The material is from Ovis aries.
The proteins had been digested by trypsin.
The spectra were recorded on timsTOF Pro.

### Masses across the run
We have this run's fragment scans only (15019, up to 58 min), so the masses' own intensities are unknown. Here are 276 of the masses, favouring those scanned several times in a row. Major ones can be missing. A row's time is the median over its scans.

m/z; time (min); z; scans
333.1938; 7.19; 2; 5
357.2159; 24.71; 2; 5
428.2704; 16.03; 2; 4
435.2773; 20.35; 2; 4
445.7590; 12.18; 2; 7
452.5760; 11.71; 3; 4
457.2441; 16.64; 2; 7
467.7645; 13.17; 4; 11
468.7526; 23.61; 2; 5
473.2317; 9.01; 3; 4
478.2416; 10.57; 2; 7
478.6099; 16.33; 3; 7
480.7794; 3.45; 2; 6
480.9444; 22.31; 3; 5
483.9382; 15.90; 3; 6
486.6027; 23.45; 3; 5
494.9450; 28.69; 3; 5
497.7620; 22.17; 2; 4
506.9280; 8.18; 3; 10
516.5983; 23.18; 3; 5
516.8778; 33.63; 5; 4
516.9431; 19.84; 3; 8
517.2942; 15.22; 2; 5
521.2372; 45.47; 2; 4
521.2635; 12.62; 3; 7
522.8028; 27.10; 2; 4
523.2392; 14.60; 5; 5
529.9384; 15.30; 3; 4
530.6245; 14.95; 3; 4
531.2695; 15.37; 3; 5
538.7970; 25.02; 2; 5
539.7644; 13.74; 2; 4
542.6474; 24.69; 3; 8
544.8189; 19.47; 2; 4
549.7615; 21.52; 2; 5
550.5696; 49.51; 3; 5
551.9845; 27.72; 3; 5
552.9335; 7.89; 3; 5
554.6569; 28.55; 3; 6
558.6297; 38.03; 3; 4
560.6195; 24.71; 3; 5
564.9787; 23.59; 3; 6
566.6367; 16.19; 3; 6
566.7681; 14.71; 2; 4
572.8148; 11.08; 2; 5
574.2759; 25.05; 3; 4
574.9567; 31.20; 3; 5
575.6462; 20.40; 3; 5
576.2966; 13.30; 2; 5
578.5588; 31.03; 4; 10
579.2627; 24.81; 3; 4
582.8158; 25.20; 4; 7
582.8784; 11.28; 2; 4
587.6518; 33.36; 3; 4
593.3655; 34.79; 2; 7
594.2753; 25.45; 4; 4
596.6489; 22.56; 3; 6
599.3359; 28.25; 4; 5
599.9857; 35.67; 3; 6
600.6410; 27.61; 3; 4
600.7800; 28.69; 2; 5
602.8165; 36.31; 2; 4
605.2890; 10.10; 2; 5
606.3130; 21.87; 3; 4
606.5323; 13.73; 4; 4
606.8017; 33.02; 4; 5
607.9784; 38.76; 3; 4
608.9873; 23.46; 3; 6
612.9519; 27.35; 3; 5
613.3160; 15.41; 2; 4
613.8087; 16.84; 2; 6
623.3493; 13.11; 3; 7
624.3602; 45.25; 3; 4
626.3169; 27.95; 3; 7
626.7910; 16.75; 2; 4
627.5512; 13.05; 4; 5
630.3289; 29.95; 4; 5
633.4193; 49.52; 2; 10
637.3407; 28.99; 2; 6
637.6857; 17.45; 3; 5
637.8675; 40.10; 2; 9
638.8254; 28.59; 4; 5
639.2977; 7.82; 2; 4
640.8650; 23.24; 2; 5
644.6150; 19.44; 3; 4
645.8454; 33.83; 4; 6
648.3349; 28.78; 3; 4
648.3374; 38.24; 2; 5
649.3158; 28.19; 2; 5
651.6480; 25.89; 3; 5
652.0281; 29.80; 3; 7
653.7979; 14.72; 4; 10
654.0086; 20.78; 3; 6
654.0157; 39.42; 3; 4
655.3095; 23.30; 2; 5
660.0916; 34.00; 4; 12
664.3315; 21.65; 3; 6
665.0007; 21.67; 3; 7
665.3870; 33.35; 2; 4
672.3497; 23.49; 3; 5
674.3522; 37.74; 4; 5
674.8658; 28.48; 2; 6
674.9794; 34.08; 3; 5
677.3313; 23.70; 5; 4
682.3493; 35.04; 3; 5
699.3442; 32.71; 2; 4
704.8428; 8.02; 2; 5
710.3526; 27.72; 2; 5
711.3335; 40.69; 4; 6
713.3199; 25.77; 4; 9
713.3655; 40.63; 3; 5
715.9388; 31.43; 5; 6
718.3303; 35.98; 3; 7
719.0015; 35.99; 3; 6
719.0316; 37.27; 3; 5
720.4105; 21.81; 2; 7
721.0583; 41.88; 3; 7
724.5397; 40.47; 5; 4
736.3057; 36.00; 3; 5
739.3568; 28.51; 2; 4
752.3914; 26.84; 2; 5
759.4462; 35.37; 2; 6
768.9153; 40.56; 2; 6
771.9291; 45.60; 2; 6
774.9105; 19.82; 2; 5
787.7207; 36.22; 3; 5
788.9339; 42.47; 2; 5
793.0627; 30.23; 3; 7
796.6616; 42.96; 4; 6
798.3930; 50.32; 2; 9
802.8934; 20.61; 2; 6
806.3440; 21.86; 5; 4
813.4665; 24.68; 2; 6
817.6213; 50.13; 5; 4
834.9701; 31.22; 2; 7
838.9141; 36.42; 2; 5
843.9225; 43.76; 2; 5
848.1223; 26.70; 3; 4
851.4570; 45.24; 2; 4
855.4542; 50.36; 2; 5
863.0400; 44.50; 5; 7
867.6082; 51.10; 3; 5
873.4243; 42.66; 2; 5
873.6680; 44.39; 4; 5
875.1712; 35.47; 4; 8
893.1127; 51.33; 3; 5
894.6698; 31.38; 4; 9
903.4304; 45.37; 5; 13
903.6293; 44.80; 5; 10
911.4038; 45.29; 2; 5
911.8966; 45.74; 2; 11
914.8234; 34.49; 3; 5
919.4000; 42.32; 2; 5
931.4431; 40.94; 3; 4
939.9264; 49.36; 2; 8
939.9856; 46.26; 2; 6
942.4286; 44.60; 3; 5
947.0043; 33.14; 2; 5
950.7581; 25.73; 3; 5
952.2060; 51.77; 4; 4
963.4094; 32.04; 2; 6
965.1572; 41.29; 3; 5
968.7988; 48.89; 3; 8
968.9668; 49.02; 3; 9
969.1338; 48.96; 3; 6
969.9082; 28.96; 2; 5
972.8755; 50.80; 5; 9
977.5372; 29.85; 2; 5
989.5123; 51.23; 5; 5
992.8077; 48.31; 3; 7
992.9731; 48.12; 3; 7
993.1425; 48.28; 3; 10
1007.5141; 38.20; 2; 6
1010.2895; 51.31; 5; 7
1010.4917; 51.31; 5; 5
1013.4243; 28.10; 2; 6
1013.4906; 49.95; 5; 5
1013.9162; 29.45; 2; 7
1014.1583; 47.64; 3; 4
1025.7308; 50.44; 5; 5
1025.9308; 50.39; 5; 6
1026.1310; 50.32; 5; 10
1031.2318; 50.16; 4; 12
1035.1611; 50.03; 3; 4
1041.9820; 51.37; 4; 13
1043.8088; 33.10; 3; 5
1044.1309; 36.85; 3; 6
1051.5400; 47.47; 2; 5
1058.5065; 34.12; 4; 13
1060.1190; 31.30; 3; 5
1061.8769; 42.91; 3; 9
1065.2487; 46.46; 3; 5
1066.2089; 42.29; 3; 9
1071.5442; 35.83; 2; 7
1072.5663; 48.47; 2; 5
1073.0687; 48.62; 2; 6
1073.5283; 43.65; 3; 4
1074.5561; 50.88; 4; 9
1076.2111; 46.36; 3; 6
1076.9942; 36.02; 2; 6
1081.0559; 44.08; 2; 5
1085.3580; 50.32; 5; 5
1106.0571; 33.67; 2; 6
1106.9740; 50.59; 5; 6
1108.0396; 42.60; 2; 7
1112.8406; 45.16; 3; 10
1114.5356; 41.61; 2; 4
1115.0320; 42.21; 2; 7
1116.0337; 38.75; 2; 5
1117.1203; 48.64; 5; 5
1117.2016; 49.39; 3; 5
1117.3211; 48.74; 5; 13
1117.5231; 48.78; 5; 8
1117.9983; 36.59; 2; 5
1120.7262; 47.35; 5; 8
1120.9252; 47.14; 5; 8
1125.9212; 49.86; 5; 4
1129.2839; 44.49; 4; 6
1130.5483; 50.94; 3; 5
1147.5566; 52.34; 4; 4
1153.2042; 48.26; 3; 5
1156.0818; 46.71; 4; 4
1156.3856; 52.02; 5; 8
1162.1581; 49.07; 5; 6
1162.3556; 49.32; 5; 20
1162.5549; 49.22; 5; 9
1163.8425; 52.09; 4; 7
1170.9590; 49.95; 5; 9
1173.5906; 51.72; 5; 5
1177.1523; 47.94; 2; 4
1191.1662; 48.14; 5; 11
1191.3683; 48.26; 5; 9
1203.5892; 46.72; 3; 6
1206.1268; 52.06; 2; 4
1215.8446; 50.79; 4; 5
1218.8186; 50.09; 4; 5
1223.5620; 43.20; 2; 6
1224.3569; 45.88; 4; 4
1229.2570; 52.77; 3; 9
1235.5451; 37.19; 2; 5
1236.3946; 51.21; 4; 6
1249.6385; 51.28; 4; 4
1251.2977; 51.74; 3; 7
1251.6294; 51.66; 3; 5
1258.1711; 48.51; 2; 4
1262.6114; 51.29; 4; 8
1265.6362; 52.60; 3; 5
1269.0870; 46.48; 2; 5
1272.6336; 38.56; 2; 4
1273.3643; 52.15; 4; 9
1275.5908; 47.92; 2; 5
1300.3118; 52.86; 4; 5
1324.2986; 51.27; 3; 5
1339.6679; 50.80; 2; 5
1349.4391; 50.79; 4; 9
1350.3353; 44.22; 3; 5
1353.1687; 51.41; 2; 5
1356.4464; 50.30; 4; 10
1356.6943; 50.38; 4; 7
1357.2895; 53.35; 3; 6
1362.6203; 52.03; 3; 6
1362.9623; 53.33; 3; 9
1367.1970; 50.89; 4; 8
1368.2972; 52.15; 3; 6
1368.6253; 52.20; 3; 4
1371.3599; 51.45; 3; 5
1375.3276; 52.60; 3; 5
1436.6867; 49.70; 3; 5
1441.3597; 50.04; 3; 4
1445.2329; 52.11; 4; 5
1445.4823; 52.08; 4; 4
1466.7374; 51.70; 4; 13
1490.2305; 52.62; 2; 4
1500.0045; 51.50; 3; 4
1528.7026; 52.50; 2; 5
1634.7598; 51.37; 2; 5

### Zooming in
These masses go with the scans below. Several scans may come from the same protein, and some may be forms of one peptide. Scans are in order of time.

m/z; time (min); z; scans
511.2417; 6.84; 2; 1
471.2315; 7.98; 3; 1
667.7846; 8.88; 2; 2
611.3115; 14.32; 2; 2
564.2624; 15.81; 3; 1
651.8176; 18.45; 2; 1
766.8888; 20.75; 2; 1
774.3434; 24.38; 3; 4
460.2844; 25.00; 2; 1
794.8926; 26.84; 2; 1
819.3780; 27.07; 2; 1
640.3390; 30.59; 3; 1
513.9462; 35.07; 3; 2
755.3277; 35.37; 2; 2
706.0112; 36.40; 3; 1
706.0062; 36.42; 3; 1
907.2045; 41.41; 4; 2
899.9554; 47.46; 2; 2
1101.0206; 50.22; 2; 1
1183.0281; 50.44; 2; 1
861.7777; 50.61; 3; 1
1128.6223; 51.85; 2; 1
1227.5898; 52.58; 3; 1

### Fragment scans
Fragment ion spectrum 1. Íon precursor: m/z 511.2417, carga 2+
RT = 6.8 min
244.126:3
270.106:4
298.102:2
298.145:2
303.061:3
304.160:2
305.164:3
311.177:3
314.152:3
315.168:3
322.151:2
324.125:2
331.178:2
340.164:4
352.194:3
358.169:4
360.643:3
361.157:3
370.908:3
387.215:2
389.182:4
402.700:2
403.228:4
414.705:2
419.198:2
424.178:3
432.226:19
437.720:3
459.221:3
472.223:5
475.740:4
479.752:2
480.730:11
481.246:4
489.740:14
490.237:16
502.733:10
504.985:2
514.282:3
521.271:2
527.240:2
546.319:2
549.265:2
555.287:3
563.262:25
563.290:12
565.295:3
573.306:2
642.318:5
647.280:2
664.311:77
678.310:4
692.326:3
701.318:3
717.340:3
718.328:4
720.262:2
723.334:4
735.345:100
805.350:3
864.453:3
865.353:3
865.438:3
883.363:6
Ions assigned:
270.106  b2-NH3
304.160  y2
340.164  b3-H2O
358.169  b3
361.157  internal-TC[+57.0215]V
403.228  y3
424.178  b7²⁺
432.226  y7²⁺
459.221  b4
502.733  precursor-NH3²⁺
563.262  y4
647.280  y5-NH3
664.311  y5
717.340  y6-H2O
718.328  b6
735.345  y6
Candidate: [+43.0058]-DKATC[+57.0215]VER
Certainty: 85%
Protein: Signal recognition particle receptor subunit beta (JEQ12_001804, A0A836AQP3)

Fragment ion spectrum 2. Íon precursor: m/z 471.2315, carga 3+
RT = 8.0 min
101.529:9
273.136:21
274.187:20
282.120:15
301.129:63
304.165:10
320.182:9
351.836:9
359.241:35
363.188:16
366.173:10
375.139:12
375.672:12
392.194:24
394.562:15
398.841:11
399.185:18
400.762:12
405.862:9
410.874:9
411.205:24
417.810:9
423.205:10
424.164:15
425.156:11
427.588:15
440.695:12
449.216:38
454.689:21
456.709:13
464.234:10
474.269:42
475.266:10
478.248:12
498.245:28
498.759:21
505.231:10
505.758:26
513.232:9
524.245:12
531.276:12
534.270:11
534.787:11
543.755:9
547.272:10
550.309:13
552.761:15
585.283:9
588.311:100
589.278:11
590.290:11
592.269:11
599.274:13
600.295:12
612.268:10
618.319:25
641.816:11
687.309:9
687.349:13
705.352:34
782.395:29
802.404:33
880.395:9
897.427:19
Ions assigned: -
Candidate: none found

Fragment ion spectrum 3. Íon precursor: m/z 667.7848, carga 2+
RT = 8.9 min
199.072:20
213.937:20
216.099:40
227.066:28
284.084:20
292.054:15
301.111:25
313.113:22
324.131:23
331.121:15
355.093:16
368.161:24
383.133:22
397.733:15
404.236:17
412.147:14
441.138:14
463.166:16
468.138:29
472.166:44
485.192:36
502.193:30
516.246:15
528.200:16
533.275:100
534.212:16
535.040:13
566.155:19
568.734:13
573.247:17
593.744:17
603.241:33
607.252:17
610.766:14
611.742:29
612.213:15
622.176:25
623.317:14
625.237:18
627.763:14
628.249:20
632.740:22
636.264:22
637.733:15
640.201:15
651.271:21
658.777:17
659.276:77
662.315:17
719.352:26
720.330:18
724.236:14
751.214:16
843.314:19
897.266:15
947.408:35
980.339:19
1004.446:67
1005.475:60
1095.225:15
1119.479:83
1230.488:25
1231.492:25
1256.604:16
Ions assigned:
199.072  b2-NH3
216.099  b2
313.113  b3-H2O
331.121  b3
404.236  y3
502.193  b5
516.246  y4-NH3
533.275  y4
610.766  y11²⁺
658.777  precursor-H2O²⁺
659.276  precursor-NH3²⁺
662.315  y5
719.352  y6
1004.446  y9
1119.479  y10
Candidate: NTDGNNGEEWAK
Certainty: 99%
Protein: Signal recognition particle receptor subunit beta (JEQ12_001804, A0A836AQP3)

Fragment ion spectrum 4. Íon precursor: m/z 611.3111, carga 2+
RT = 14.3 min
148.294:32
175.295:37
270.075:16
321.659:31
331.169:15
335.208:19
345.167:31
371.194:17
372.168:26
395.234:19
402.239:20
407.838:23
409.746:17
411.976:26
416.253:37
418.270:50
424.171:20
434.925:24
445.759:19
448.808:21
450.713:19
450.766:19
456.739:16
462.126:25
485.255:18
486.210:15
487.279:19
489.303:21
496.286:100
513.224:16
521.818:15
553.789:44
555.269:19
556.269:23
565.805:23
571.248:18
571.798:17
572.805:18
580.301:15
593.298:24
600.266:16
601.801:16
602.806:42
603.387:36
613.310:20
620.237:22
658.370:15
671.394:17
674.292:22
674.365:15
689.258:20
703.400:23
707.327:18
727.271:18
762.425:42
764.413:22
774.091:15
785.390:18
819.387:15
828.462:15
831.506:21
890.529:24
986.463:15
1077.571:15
Ions assigned:
418.270  y4
445.759  y8²⁺
487.279  y9-H2O²⁺
489.303  y5
496.286  y9²⁺
553.789  y10²⁺
602.806  precursor-NH3²⁺
620.237  b5
762.425  y7
890.529  y8
986.463  b9-H2O
Candidate: DDTKC[+57.0215]LASIAK
Certainty: 99%
Protein: Signal recognition particle receptor subunit beta (JEQ12_001804, A0A836AQP3)

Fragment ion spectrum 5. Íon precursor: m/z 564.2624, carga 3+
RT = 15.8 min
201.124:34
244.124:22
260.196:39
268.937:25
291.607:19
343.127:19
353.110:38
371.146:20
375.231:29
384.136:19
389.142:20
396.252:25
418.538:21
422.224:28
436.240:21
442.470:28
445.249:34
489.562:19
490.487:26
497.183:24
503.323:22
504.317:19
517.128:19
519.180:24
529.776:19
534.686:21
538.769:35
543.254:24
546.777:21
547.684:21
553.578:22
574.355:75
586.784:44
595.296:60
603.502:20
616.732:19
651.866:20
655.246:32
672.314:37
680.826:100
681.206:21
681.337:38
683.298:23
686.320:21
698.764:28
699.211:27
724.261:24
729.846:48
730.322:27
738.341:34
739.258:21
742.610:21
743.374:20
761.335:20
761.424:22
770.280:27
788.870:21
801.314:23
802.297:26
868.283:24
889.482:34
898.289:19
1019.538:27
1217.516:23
Ions assigned:
260.196  y2
436.240  y7-H2O²⁺
445.249  y7²⁺
503.323  y4
574.355  y5
586.784  y10-NH3²⁺
595.296  y10²⁺
655.246  b7-H2O
672.314  y12-NH3²⁺
680.826  y12²⁺
738.341  y13²⁺
788.870  y14²⁺
802.297  b8
889.482  y7
Candidate: NTDGNNGEEWAKDLK
Certainty: 99%
Protein: Signal recognition particle receptor subunit beta (JEQ12_001804, A0A836AQP3)

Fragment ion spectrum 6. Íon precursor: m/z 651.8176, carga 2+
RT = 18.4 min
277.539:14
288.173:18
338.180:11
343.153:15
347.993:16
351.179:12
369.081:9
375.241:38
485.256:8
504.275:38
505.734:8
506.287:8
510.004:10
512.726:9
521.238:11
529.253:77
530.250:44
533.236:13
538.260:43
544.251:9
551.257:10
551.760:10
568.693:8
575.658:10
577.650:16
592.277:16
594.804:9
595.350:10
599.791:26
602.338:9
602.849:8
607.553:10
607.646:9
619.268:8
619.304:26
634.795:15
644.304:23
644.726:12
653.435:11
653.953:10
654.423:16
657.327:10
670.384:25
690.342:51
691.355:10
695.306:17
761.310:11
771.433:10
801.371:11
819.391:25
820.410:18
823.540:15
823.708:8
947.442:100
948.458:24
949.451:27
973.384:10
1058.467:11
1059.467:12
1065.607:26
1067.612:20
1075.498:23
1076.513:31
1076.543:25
Ions assigned:
338.180  b3-H2O
375.241  y3
504.275  y4
529.253  y9-H2O²⁺
538.260  y9²⁺
594.804  y10²⁺
619.304  y5
690.342  y6
801.371  y7-H2O
819.391  y7
947.442  y8
1058.467  y9-NH3
1059.467  y9-NH3 13C
1075.498  y9
Candidate: NLQQEADELSR
Certainty: 99%
Protein: Laminin subunit alpha-4 (LAMA4, A0A6P3TGC1)

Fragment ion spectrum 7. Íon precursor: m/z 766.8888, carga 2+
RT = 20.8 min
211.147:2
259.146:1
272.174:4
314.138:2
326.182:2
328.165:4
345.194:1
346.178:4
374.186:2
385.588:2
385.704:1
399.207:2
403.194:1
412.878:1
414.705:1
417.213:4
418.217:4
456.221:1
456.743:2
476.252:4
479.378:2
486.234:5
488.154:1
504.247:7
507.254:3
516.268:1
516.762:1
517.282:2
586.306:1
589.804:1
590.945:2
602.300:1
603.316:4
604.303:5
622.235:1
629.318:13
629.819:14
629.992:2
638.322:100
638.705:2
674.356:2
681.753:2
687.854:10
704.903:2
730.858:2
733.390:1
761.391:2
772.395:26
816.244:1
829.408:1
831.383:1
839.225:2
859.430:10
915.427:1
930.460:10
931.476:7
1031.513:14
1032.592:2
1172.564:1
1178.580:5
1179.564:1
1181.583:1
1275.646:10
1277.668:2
Ions assigned:
272.174  y2
326.182  y3-NH3
328.165  internal-PFT-H2O
346.178  internal-PFT
417.213  internal-PFTA
504.247  internal-PFTAS
507.254  y11-H2O²⁺
516.268  y11²⁺
517.282  y5
586.306  y6-H2O
589.804  y12²⁺
603.316  b6
604.303  y6
629.318  y13-H2O²⁺
629.819  y13-NH3²⁺
638.322  y13²⁺
674.356  b7
687.854  y14²⁺
733.390  a8
761.391  b8
772.395  y8
859.430  y9
930.460  y10
1031.513  y11
1172.564  b13-H2O
1178.580  y12
1275.646  y13
Candidate: SAVPFTASPASSSAPR
Certainty: 99%
Protein: Uncharacterized protein (JEQ12_011529, A0A6P7DB24)

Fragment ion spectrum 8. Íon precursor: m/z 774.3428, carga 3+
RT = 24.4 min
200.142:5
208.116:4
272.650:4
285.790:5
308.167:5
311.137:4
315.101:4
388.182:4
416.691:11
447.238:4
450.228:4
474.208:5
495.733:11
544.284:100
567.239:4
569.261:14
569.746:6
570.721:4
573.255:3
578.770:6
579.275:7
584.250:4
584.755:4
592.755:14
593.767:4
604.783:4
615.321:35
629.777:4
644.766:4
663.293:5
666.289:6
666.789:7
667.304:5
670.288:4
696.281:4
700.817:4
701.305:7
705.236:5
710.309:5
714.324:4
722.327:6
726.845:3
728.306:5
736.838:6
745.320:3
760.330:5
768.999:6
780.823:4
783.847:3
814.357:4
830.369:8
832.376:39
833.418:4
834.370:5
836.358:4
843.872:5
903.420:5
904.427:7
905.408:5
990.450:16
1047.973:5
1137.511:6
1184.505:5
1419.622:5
Ions assigned:
200.142  a2
272.650  y5²⁺
308.167  y6²⁺
388.182  y7²⁺
416.691  y8²⁺
447.238  y4
495.733  y10²⁺
544.284  y5
569.261  y11²⁺
584.250  b9-NH3²⁺
584.755  b9-NH3²⁺ 13C
592.755  b9²⁺
615.321  y6
666.289  b10²⁺
666.789  b10²⁺ 13C
701.305  b11-NH3²⁺
745.320  b12²⁺
760.330  b6-NH3
814.357  y8-H2O
832.376  y8
903.420  y9
990.450  y10
1137.511  y11
1184.505  b9
Candidate: INNC[+57.0215]KFDEYFSAGC[+57.0215]APGSQR
Certainty: 90%
Protein: Signal recognition particle receptor subunit beta (JEQ12_001804, A0A836AQP3)

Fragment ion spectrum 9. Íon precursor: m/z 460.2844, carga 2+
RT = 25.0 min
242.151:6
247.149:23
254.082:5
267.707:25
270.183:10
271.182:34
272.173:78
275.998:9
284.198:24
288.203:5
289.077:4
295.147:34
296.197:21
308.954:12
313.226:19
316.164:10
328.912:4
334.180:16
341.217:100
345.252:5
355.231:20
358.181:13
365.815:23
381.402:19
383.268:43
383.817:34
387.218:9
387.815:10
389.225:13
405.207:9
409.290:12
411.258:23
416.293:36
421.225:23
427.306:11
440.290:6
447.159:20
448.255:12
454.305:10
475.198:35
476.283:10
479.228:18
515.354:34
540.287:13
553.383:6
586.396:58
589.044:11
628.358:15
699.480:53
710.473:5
Ions assigned:
242.151  internal-AVA
270.183  internal-VAV
284.198  internal-LAV
316.164  b3-H2O
334.180  b3
341.217  internal-AVAV
345.252  y3
405.207  b4
416.293  y4
515.354  y5
586.396  y6
699.480  y7
Candidate: GYLAVAVVK
Certainty: 99%
Protein: Signal recognition particle receptor subunit beta (JEQ12_001804, A0A836AQP3)

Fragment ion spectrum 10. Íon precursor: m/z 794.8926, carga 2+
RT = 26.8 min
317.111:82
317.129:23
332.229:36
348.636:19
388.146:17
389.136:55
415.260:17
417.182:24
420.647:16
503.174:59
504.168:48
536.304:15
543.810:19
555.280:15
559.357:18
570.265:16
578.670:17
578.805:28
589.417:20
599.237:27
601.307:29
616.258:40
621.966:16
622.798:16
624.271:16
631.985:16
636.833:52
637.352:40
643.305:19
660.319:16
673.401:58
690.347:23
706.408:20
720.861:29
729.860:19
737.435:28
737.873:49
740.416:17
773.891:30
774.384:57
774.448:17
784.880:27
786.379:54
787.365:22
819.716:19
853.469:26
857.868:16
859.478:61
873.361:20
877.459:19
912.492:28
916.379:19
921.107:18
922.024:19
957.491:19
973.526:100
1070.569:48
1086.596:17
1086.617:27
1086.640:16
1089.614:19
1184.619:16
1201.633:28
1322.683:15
Ions assigned:
317.111  b3
332.229  y3
388.146  b4
503.174  b5
543.810  y9²⁺
559.357  y5
616.258  b6
636.833  y11²⁺
673.401  y6
737.873  y13²⁺
786.379  precursor-NH3²⁺
859.478  y7
916.379  b8
973.526  y8
1086.596  y9
1184.619  y10-NH3
1201.633  y10
Candidate: [+43.0058]-ASDADLNWNNLKGK
Certainty: 90%
Protein: Signal recognition particle receptor subunit beta (JEQ12_001804, A0A836AQP3)

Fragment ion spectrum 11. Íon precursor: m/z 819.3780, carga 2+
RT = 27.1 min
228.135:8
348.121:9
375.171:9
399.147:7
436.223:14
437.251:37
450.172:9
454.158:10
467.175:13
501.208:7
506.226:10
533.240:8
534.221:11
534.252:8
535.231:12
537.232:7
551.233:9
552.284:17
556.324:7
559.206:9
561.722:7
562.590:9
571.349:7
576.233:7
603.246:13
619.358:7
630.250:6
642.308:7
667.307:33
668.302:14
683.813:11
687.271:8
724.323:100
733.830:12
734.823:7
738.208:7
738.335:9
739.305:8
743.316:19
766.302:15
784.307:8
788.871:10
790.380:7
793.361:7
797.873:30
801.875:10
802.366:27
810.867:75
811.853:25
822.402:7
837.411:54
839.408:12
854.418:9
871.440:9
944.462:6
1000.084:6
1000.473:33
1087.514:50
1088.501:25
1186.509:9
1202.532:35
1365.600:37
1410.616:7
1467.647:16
Ions assigned:
436.223  b3
437.251  y3
467.175  internal-TYDS
533.240  b4-H2O
534.221  b4-NH3
535.231  b9-NH3²⁺
552.284  y4
667.307  y5
724.323  y6
733.830  y12²⁺
784.307  b6-NH3
810.867  precursor-NH3²⁺
837.411  y7
1000.473  y8
1087.514  y9
1202.532  y10
1365.600  y11
Candidate: [+43.0058]-KTYDSYLGDDYVR
Certainty: 70%
Other contenders: K[+43.0058]TYDSYLGDDYVR (prob. 20%)
The doubt is over which residue is modified.
Protein: Signal recognition particle receptor subunit beta (JEQ12_001804, A0A836AQP3)

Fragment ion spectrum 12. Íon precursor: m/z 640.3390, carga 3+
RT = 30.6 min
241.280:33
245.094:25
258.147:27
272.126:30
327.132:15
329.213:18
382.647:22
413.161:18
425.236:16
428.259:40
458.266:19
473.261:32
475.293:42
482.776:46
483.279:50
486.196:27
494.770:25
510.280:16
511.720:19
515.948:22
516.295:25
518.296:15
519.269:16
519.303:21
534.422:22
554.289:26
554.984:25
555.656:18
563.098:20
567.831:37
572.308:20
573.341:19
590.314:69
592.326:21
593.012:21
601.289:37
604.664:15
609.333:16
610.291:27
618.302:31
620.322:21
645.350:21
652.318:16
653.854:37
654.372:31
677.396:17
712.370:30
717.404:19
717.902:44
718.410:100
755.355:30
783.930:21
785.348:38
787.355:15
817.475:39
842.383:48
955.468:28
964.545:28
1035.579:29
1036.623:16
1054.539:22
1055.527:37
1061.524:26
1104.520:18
Ions assigned:
272.126  internal-GDV
329.213  y3-H2O
458.266  y4-NH3
475.293  y4
482.776  y8²⁺
483.279  y8²⁺ 13C
518.296  y9²⁺
567.831  y10²⁺
572.308  y5-H2O
590.314  y5
652.318  b6-H2O
653.854  y12²⁺
717.902  y13²⁺
718.410  y6
785.348  b7
817.475  y7
955.468  b9
964.545  y8
1035.579  y9
Candidate: C[+39.9949]LVEKGDVAFVKDQTVK
Certainty: 70%
Protein: Signal recognition particle receptor subunit beta (JEQ12_001804, A0A836AQP3), if the peptide is right

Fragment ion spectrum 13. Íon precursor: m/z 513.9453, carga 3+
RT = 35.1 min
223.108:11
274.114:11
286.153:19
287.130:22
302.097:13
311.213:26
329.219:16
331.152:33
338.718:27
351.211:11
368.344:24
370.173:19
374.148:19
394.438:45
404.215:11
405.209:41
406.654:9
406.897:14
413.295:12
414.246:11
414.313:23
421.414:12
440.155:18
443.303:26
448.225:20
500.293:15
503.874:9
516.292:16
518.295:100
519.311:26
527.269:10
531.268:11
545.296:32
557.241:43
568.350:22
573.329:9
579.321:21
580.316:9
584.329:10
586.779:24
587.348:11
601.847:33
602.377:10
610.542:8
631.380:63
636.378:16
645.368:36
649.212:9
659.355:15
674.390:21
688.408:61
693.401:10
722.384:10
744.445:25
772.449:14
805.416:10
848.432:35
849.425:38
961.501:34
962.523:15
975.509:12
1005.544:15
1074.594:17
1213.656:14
Ions assigned:
223.108  a2
286.153  y2-H2O
287.130  y2-NH3
329.219  internal-SKL
405.209  y3
448.225  b4-H2O
518.295  y4
579.321  b5
601.847  y10²⁺
631.380  y5
645.368  y11²⁺
674.390  b6-H2O
688.408  y6
848.432  y7
961.501  y8
1074.594  y9
Candidate: SYSKLLC[+57.0215]GLLTER
Certainty: 99%
Protein: Macrophage migration inhibitory factor (MIF, Q1ZZU7)

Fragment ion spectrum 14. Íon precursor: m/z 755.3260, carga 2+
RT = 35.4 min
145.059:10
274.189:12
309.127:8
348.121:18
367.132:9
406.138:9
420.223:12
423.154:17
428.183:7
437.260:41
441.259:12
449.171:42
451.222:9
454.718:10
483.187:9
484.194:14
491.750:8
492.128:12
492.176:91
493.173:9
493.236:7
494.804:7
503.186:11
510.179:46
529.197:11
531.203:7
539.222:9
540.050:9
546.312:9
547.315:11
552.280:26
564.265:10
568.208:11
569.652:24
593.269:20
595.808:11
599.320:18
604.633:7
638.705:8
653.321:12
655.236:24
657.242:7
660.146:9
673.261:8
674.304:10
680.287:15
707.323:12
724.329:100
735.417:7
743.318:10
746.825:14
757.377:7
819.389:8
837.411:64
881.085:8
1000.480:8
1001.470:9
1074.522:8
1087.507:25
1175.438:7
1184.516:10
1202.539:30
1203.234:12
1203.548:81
Ions assigned:
145.059  b1
274.189  y2
420.223  y3-NH3
423.154  b3
492.176  b4-H2O
510.179  b4
529.197  internal-YDSY
552.280  y4
655.236  b5-H2O
674.304  y11-H2O²⁺
724.329  y6
746.825  precursor-NH3²⁺
819.389  y7-H2O
837.411  y7
1000.480  y8
1087.507  y9
1184.516  y10-H2O
1202.539  y10
Candidate: [+43.0058]-TYDSYLGDDYVR
Certainty: 90%
Protein: Signal recognition particle receptor subunit beta (JEQ12_001804, A0A836AQP3)

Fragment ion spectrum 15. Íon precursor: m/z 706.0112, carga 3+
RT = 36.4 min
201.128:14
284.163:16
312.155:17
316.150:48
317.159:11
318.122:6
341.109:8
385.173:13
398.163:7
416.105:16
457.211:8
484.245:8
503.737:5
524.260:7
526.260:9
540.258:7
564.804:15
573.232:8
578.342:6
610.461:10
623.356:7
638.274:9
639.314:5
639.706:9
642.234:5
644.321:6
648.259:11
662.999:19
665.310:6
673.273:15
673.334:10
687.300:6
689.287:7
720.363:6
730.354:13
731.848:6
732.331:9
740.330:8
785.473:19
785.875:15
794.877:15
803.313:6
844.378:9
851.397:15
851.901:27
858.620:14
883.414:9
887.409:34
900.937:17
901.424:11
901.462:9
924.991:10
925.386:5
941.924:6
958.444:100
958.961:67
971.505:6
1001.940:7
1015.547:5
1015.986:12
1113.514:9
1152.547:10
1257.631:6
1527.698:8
Ions assigned:
316.150  b3
524.260  y3
564.804  y8²⁺
639.314  b6-H2O
730.354  y11²⁺
740.330  y5
785.875  y12-NH3²⁺
851.397  y13²⁺
851.901  y13²⁺ 13C
887.409  y6
900.937  y14²⁺
958.444  y15²⁺
1257.631  y9
Candidate: SLDVNQDSELKFSEYWR
Certainty: 90%
Protein: S100 calcium binding protein A13 (S100A13, A0AC11DT57)

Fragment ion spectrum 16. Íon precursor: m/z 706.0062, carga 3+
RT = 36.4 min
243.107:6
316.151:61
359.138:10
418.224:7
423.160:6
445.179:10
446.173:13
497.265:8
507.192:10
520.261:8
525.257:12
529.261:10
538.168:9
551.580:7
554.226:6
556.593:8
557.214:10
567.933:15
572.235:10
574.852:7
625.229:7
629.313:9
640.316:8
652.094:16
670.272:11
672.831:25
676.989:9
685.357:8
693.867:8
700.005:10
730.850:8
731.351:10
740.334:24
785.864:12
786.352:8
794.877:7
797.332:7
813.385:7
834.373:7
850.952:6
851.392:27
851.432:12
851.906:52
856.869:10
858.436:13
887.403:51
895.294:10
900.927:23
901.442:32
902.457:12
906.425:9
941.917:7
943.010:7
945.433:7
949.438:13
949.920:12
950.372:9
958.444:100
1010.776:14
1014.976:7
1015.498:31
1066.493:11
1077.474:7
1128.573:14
The same precursor as scan 15 and at about the same time. The peaks in common include scan 15's b3, y5, y6, y13²⁺, y14²⁺ and y15²⁺.
Ions assigned:
243.107  internal-NQ
316.151  b3
529.261  b5
629.313  y9²⁺
672.831  y10²⁺
676.989  y16³⁺
700.005  precursor-H2O³⁺
740.334  y5
785.864  y12-NH3²⁺
851.392  y13²⁺
887.403  y6
900.927  y14²⁺
949.438  y15-H2O²⁺
949.920  y15-NH3²⁺
958.444  y15²⁺
1014.976  y16²⁺
1015.498  y7
1128.573  y8
Candidate: SLDVNQDSELKFSEYWR
Certainty: 99%
Protein: S100 calcium binding protein A13 (S100A13, A0AC11DT57)

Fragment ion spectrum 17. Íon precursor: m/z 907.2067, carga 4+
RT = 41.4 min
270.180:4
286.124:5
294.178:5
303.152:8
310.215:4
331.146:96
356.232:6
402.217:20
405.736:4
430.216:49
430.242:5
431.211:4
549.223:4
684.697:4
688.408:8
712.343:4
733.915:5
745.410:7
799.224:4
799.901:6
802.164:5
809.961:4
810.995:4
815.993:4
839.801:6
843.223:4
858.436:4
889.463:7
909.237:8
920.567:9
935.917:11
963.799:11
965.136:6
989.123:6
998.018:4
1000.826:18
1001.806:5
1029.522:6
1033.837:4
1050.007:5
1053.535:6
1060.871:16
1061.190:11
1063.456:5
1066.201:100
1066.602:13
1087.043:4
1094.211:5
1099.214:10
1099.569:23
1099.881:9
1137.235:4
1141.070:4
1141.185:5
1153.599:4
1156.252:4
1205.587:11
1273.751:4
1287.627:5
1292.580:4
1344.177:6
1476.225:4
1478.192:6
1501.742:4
Ions assigned:
270.180  internal-GLV
303.152  a3
331.146  b3
402.217  a4
430.216  b4
745.410  y14²⁺
858.436  y23³⁺
889.463  y16²⁺
1000.826  y27³⁺
1033.837  y28³⁺
1053.535  b10
1066.201  y29³⁺
1099.214  y30³⁺
1141.070  y21²⁺
1205.587  y22²⁺
1273.751  y12
Candidate: C[+57.0215]GLVPVLAENYETEGTDC[+57.0215]KDTPEKGYLAVAVVK
Certainty: 90%
Protein: Signal recognition particle receptor subunit beta (JEQ12_001804, A0A836AQP3)

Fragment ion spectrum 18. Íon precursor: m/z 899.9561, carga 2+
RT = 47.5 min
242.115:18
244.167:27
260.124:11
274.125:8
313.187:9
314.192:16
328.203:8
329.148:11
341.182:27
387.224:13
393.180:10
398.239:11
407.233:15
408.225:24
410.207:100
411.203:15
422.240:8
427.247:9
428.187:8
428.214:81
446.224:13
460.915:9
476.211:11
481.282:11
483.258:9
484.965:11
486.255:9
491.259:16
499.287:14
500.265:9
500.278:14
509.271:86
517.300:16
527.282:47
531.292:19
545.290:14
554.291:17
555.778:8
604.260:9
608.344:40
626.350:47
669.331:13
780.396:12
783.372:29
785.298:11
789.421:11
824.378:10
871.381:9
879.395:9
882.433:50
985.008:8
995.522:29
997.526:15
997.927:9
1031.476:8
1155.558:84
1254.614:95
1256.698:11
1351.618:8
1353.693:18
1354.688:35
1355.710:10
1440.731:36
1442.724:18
Ions assigned:
242.115  b3-H2O
244.167  y2
260.124  b3
274.125  internal-C[+57.0215]L
329.148  internal-VND
341.182  b4-H2O
387.224  internal-TVSV
407.233  y3
428.214  b5-H2O
446.224  b5
517.300  a6
527.282  b6-H2O
545.290  b6
554.291  y4
626.350  b7-H2O
669.331  y5
783.372  y6
882.433  y7
995.522  y8
1155.558  y9
1254.614  y10
1353.693  y11
1440.731  y12
Candidate: TGTVSVVC[+57.0215]LVNDFYPK
Certainty: 99%
Protein: Ig-like domain-containing protein (JEQ12_013893, A0A836A6X3)

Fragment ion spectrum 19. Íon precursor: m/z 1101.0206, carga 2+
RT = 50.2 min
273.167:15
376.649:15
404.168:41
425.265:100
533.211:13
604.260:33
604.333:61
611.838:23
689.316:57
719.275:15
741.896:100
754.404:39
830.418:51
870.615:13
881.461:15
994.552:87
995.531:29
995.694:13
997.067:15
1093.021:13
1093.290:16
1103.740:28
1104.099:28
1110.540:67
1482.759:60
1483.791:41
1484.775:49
Ions assigned:
404.168  b3
425.265  y3
533.211  b4
611.838  y10²⁺
719.275  b6
741.896  y12²⁺
881.461  y7
994.552  y8
Candidate: C[+39.9949]FLEADPYIDIDQNVLHR
Certainty: 40%
Protein: CD109 molecule (CD109, A0AC11C8Z9), if the peptide is right

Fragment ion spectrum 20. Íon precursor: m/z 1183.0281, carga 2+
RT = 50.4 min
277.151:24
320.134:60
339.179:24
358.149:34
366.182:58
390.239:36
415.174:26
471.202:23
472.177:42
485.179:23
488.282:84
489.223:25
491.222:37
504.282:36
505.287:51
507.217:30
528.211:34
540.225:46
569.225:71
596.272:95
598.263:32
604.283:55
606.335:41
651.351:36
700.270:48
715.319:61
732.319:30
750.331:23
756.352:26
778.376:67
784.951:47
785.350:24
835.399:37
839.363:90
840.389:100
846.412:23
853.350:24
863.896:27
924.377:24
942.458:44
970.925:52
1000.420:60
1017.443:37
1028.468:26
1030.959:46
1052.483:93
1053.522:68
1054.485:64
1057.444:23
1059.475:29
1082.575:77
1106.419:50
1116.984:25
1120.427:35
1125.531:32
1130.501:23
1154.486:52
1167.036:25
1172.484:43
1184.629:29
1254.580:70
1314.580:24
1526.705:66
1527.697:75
Ions assigned:
277.151  b2
390.239  b3
504.282  b4
596.272  y6
651.351  b5
839.363  y8
1052.483  y10
1057.444  b8
1154.486  b9-NH3
1526.705  b13
1527.697  b13 13C
Candidate: IYINFC[+57.0215]DMNAANVGWNGSTFA
Certainty: 90%
Protein: Macrophage migration inhibitory factor (MIF, Q1ZZU7)

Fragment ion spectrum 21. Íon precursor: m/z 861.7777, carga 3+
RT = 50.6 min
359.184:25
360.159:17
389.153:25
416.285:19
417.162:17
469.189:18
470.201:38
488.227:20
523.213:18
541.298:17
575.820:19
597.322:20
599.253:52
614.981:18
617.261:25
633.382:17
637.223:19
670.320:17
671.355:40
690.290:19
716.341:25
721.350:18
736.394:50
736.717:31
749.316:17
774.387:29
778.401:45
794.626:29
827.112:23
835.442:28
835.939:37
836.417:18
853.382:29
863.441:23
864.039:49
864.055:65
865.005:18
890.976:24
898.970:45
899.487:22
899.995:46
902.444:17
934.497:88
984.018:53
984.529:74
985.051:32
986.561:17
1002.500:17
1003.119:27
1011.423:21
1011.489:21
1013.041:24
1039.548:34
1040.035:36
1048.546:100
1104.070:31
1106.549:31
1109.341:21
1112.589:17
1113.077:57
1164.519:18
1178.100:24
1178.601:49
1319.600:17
Ions assigned:
360.159  b3
416.285  y4
470.201  b4-H2O
488.227  b4
597.322  y10²⁺
599.253  b5-H2O
617.261  b5
716.341  b6
778.401  y13²⁺
898.970  y15²⁺
934.497  y16²⁺
984.018  y17²⁺
1011.489  b9-NH3
1039.548  y18-H2O²⁺
1040.035  y18-NH3²⁺
1048.546  y18²⁺
1104.070  y19-NH3²⁺
1112.589  y19²⁺
1178.100  y20²⁺
1178.601  y20²⁺ 13C
Candidate: EVMQEVAQLSQFDEELYKVIGK
Certainty: 90%
Protein: Serine--tRNA ligase, cytoplasmic (JEQ12_000630, A0A836ALT0)

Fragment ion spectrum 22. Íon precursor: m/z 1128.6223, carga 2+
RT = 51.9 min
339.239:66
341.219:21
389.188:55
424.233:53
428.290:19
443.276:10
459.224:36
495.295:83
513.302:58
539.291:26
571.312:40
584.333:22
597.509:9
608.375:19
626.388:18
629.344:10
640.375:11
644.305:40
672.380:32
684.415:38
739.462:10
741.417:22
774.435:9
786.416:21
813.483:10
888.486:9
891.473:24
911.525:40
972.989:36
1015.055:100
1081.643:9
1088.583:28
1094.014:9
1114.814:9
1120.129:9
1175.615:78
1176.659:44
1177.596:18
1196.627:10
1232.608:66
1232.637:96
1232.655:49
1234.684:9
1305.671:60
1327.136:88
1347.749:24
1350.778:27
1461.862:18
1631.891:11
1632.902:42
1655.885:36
Ions assigned:
341.219  b3
495.295  b5-H2O
513.302  b5
608.375  b6-H2O
626.388  b6
888.486  y8
911.525  b9
1015.055  y20²⁺
1081.643  b11
1088.583  y10
1120.129  precursor-NH3²⁺
1175.615  y11
1232.655  y12
1350.778  b14-H2O
Candidate: VQITAIGDILGSSIN[+0.9840]GLDSLIR
Certainty: 40%
Protein: CD109 molecule (CD109, A0AC11C8Z9), if the peptide is right

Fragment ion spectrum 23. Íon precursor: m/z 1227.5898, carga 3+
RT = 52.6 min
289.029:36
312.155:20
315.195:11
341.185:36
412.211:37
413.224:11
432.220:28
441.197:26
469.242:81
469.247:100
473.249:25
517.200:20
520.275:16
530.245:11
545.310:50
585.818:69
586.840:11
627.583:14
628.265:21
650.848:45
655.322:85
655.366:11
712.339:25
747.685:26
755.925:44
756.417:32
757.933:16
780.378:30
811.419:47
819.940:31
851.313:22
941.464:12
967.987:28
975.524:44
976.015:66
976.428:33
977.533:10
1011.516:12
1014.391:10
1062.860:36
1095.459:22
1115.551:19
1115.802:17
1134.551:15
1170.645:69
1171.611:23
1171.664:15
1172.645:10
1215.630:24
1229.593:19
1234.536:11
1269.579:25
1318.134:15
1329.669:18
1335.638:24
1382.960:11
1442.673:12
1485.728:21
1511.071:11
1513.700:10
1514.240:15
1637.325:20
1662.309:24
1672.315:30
Ions assigned:
312.155  internal-PDV
341.185  b4
412.211  b5
432.220  y3
441.197  internal-PDVE
469.242  b6
545.310  y4
585.818  y10²⁺
655.322  b7
712.339  b8
811.419  b9
819.940  y14²⁺
975.524  y17²⁺
1170.645  y10
1269.579  b13
1335.638  y23²⁺
1513.700  y27²⁺
1662.309  y30-NH3²⁺
Candidate: [+42.0106]-AAGVAGWGVEAEEFEDAPDVEPLEPTLSNIIEQR
Certainty: 90%
Protein: ArsA/GET3 Anion-transporting ATPase-like domain-containing protein (ASNA1, A0A6P3E998)

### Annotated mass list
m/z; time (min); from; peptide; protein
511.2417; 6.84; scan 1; [+43.0058]-DKATC[+57.0215]VER; Signal recognition particle receptor subunit beta (A0A836AQP3)
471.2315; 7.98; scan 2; unassigned; -
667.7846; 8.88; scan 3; NTDGNNGEEWAK; Signal recognition particle receptor subunit beta (A0A836AQP3)
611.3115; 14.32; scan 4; DDTKC[+57.0215]LASIAK; Signal recognition particle receptor subunit beta (A0A836AQP3)
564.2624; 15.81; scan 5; NTDGNNGEEWAKDLK; Signal recognition particle receptor subunit beta (A0A836AQP3)
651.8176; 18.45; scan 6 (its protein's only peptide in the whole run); NLQQEADELSR; LAMA4 (rests on one peptide)
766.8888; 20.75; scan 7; SAVPFTASPASSSAPR; Uncharacterized protein (A0A6P7DB24)
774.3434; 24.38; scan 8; INNC[+57.0215]KFDEYFSAGC[+57.0215]APGSQR; Signal recognition particle receptor subunit beta (A0A836AQP3)
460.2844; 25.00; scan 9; GYLAVAVVK; Signal recognition particle receptor subunit beta (A0A836AQP3)
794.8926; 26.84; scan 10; [+43.0058]-ASDADLNWNNLKGK; Signal recognition particle receptor subunit beta (A0A836AQP3)
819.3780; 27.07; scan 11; [+43.0058]-KTYDSYLGDDYVR (site uncertain); Signal recognition particle receptor subunit beta (A0A836AQP3)
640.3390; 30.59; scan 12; C[+39.9949]LVEKGDVAFVKDQTVK (uncertain); Signal recognition particle receptor subunit beta (A0A836AQP3), if the peptide is right
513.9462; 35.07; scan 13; SYSKLLC[+57.0215]GLLTER; MIF
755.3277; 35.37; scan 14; [+43.0058]-TYDSYLGDDYVR; Signal recognition particle receptor subunit beta (A0A836AQP3)
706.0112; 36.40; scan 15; SLDVNQDSELKFSEYWR; S100A13
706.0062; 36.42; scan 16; SLDVNQDSELKFSEYWR; S100A13
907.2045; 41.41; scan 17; C[+57.0215]GLVPVLAENYETEGTDC[+57.0215]KDTPEKGYLAVAVVK; Signal recognition particle receptor subunit beta (A0A836AQP3)
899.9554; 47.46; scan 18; TGTVSVVC[+57.0215]LVNDFYPK; Ig-like domain-containing protein (A0A836A6X3)
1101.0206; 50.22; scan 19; C[+39.9949]FLEADPYIDIDQNVLHR (only a guess); CD109, if the peptide is right
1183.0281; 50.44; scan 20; IYINFC[+57.0215]DMNAANVGWNGSTFA; MIF
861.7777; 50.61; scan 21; EVMQEVAQLSQFDEELYKVIGK; Serine--tRNA ligase, cytoplasmic (A0A836ALT0)
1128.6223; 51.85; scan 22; VQITAIGDILGSSIN[+0.9840]GLDSLIR (only a guess); CD109, if the peptide is right
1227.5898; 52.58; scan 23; [+42.0106]-AAGVAGWGVEAEEFEDAPDVEPLEPTLSNIIEQR; ASNA1

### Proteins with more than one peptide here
- Scans 1, 3, 4, 5, 8, 9, 10, 11, 14 and 17: 10 peptides of Signal recognition particle receptor subunit beta (JEQ12_001804, A0A836AQP3). These scans cover residues 1102-1148, 1172-1191, 1245-1259, 1296-1303 and 1337-1360 of its 1662 residues. Scan 12 may belong here too.
- Scans 13 and 20: 2 peptides of Macrophage migration inhibitory factor (MIF, Q1ZZU7). These scans cover residues 75-87 and 95-115 of its 115 residues.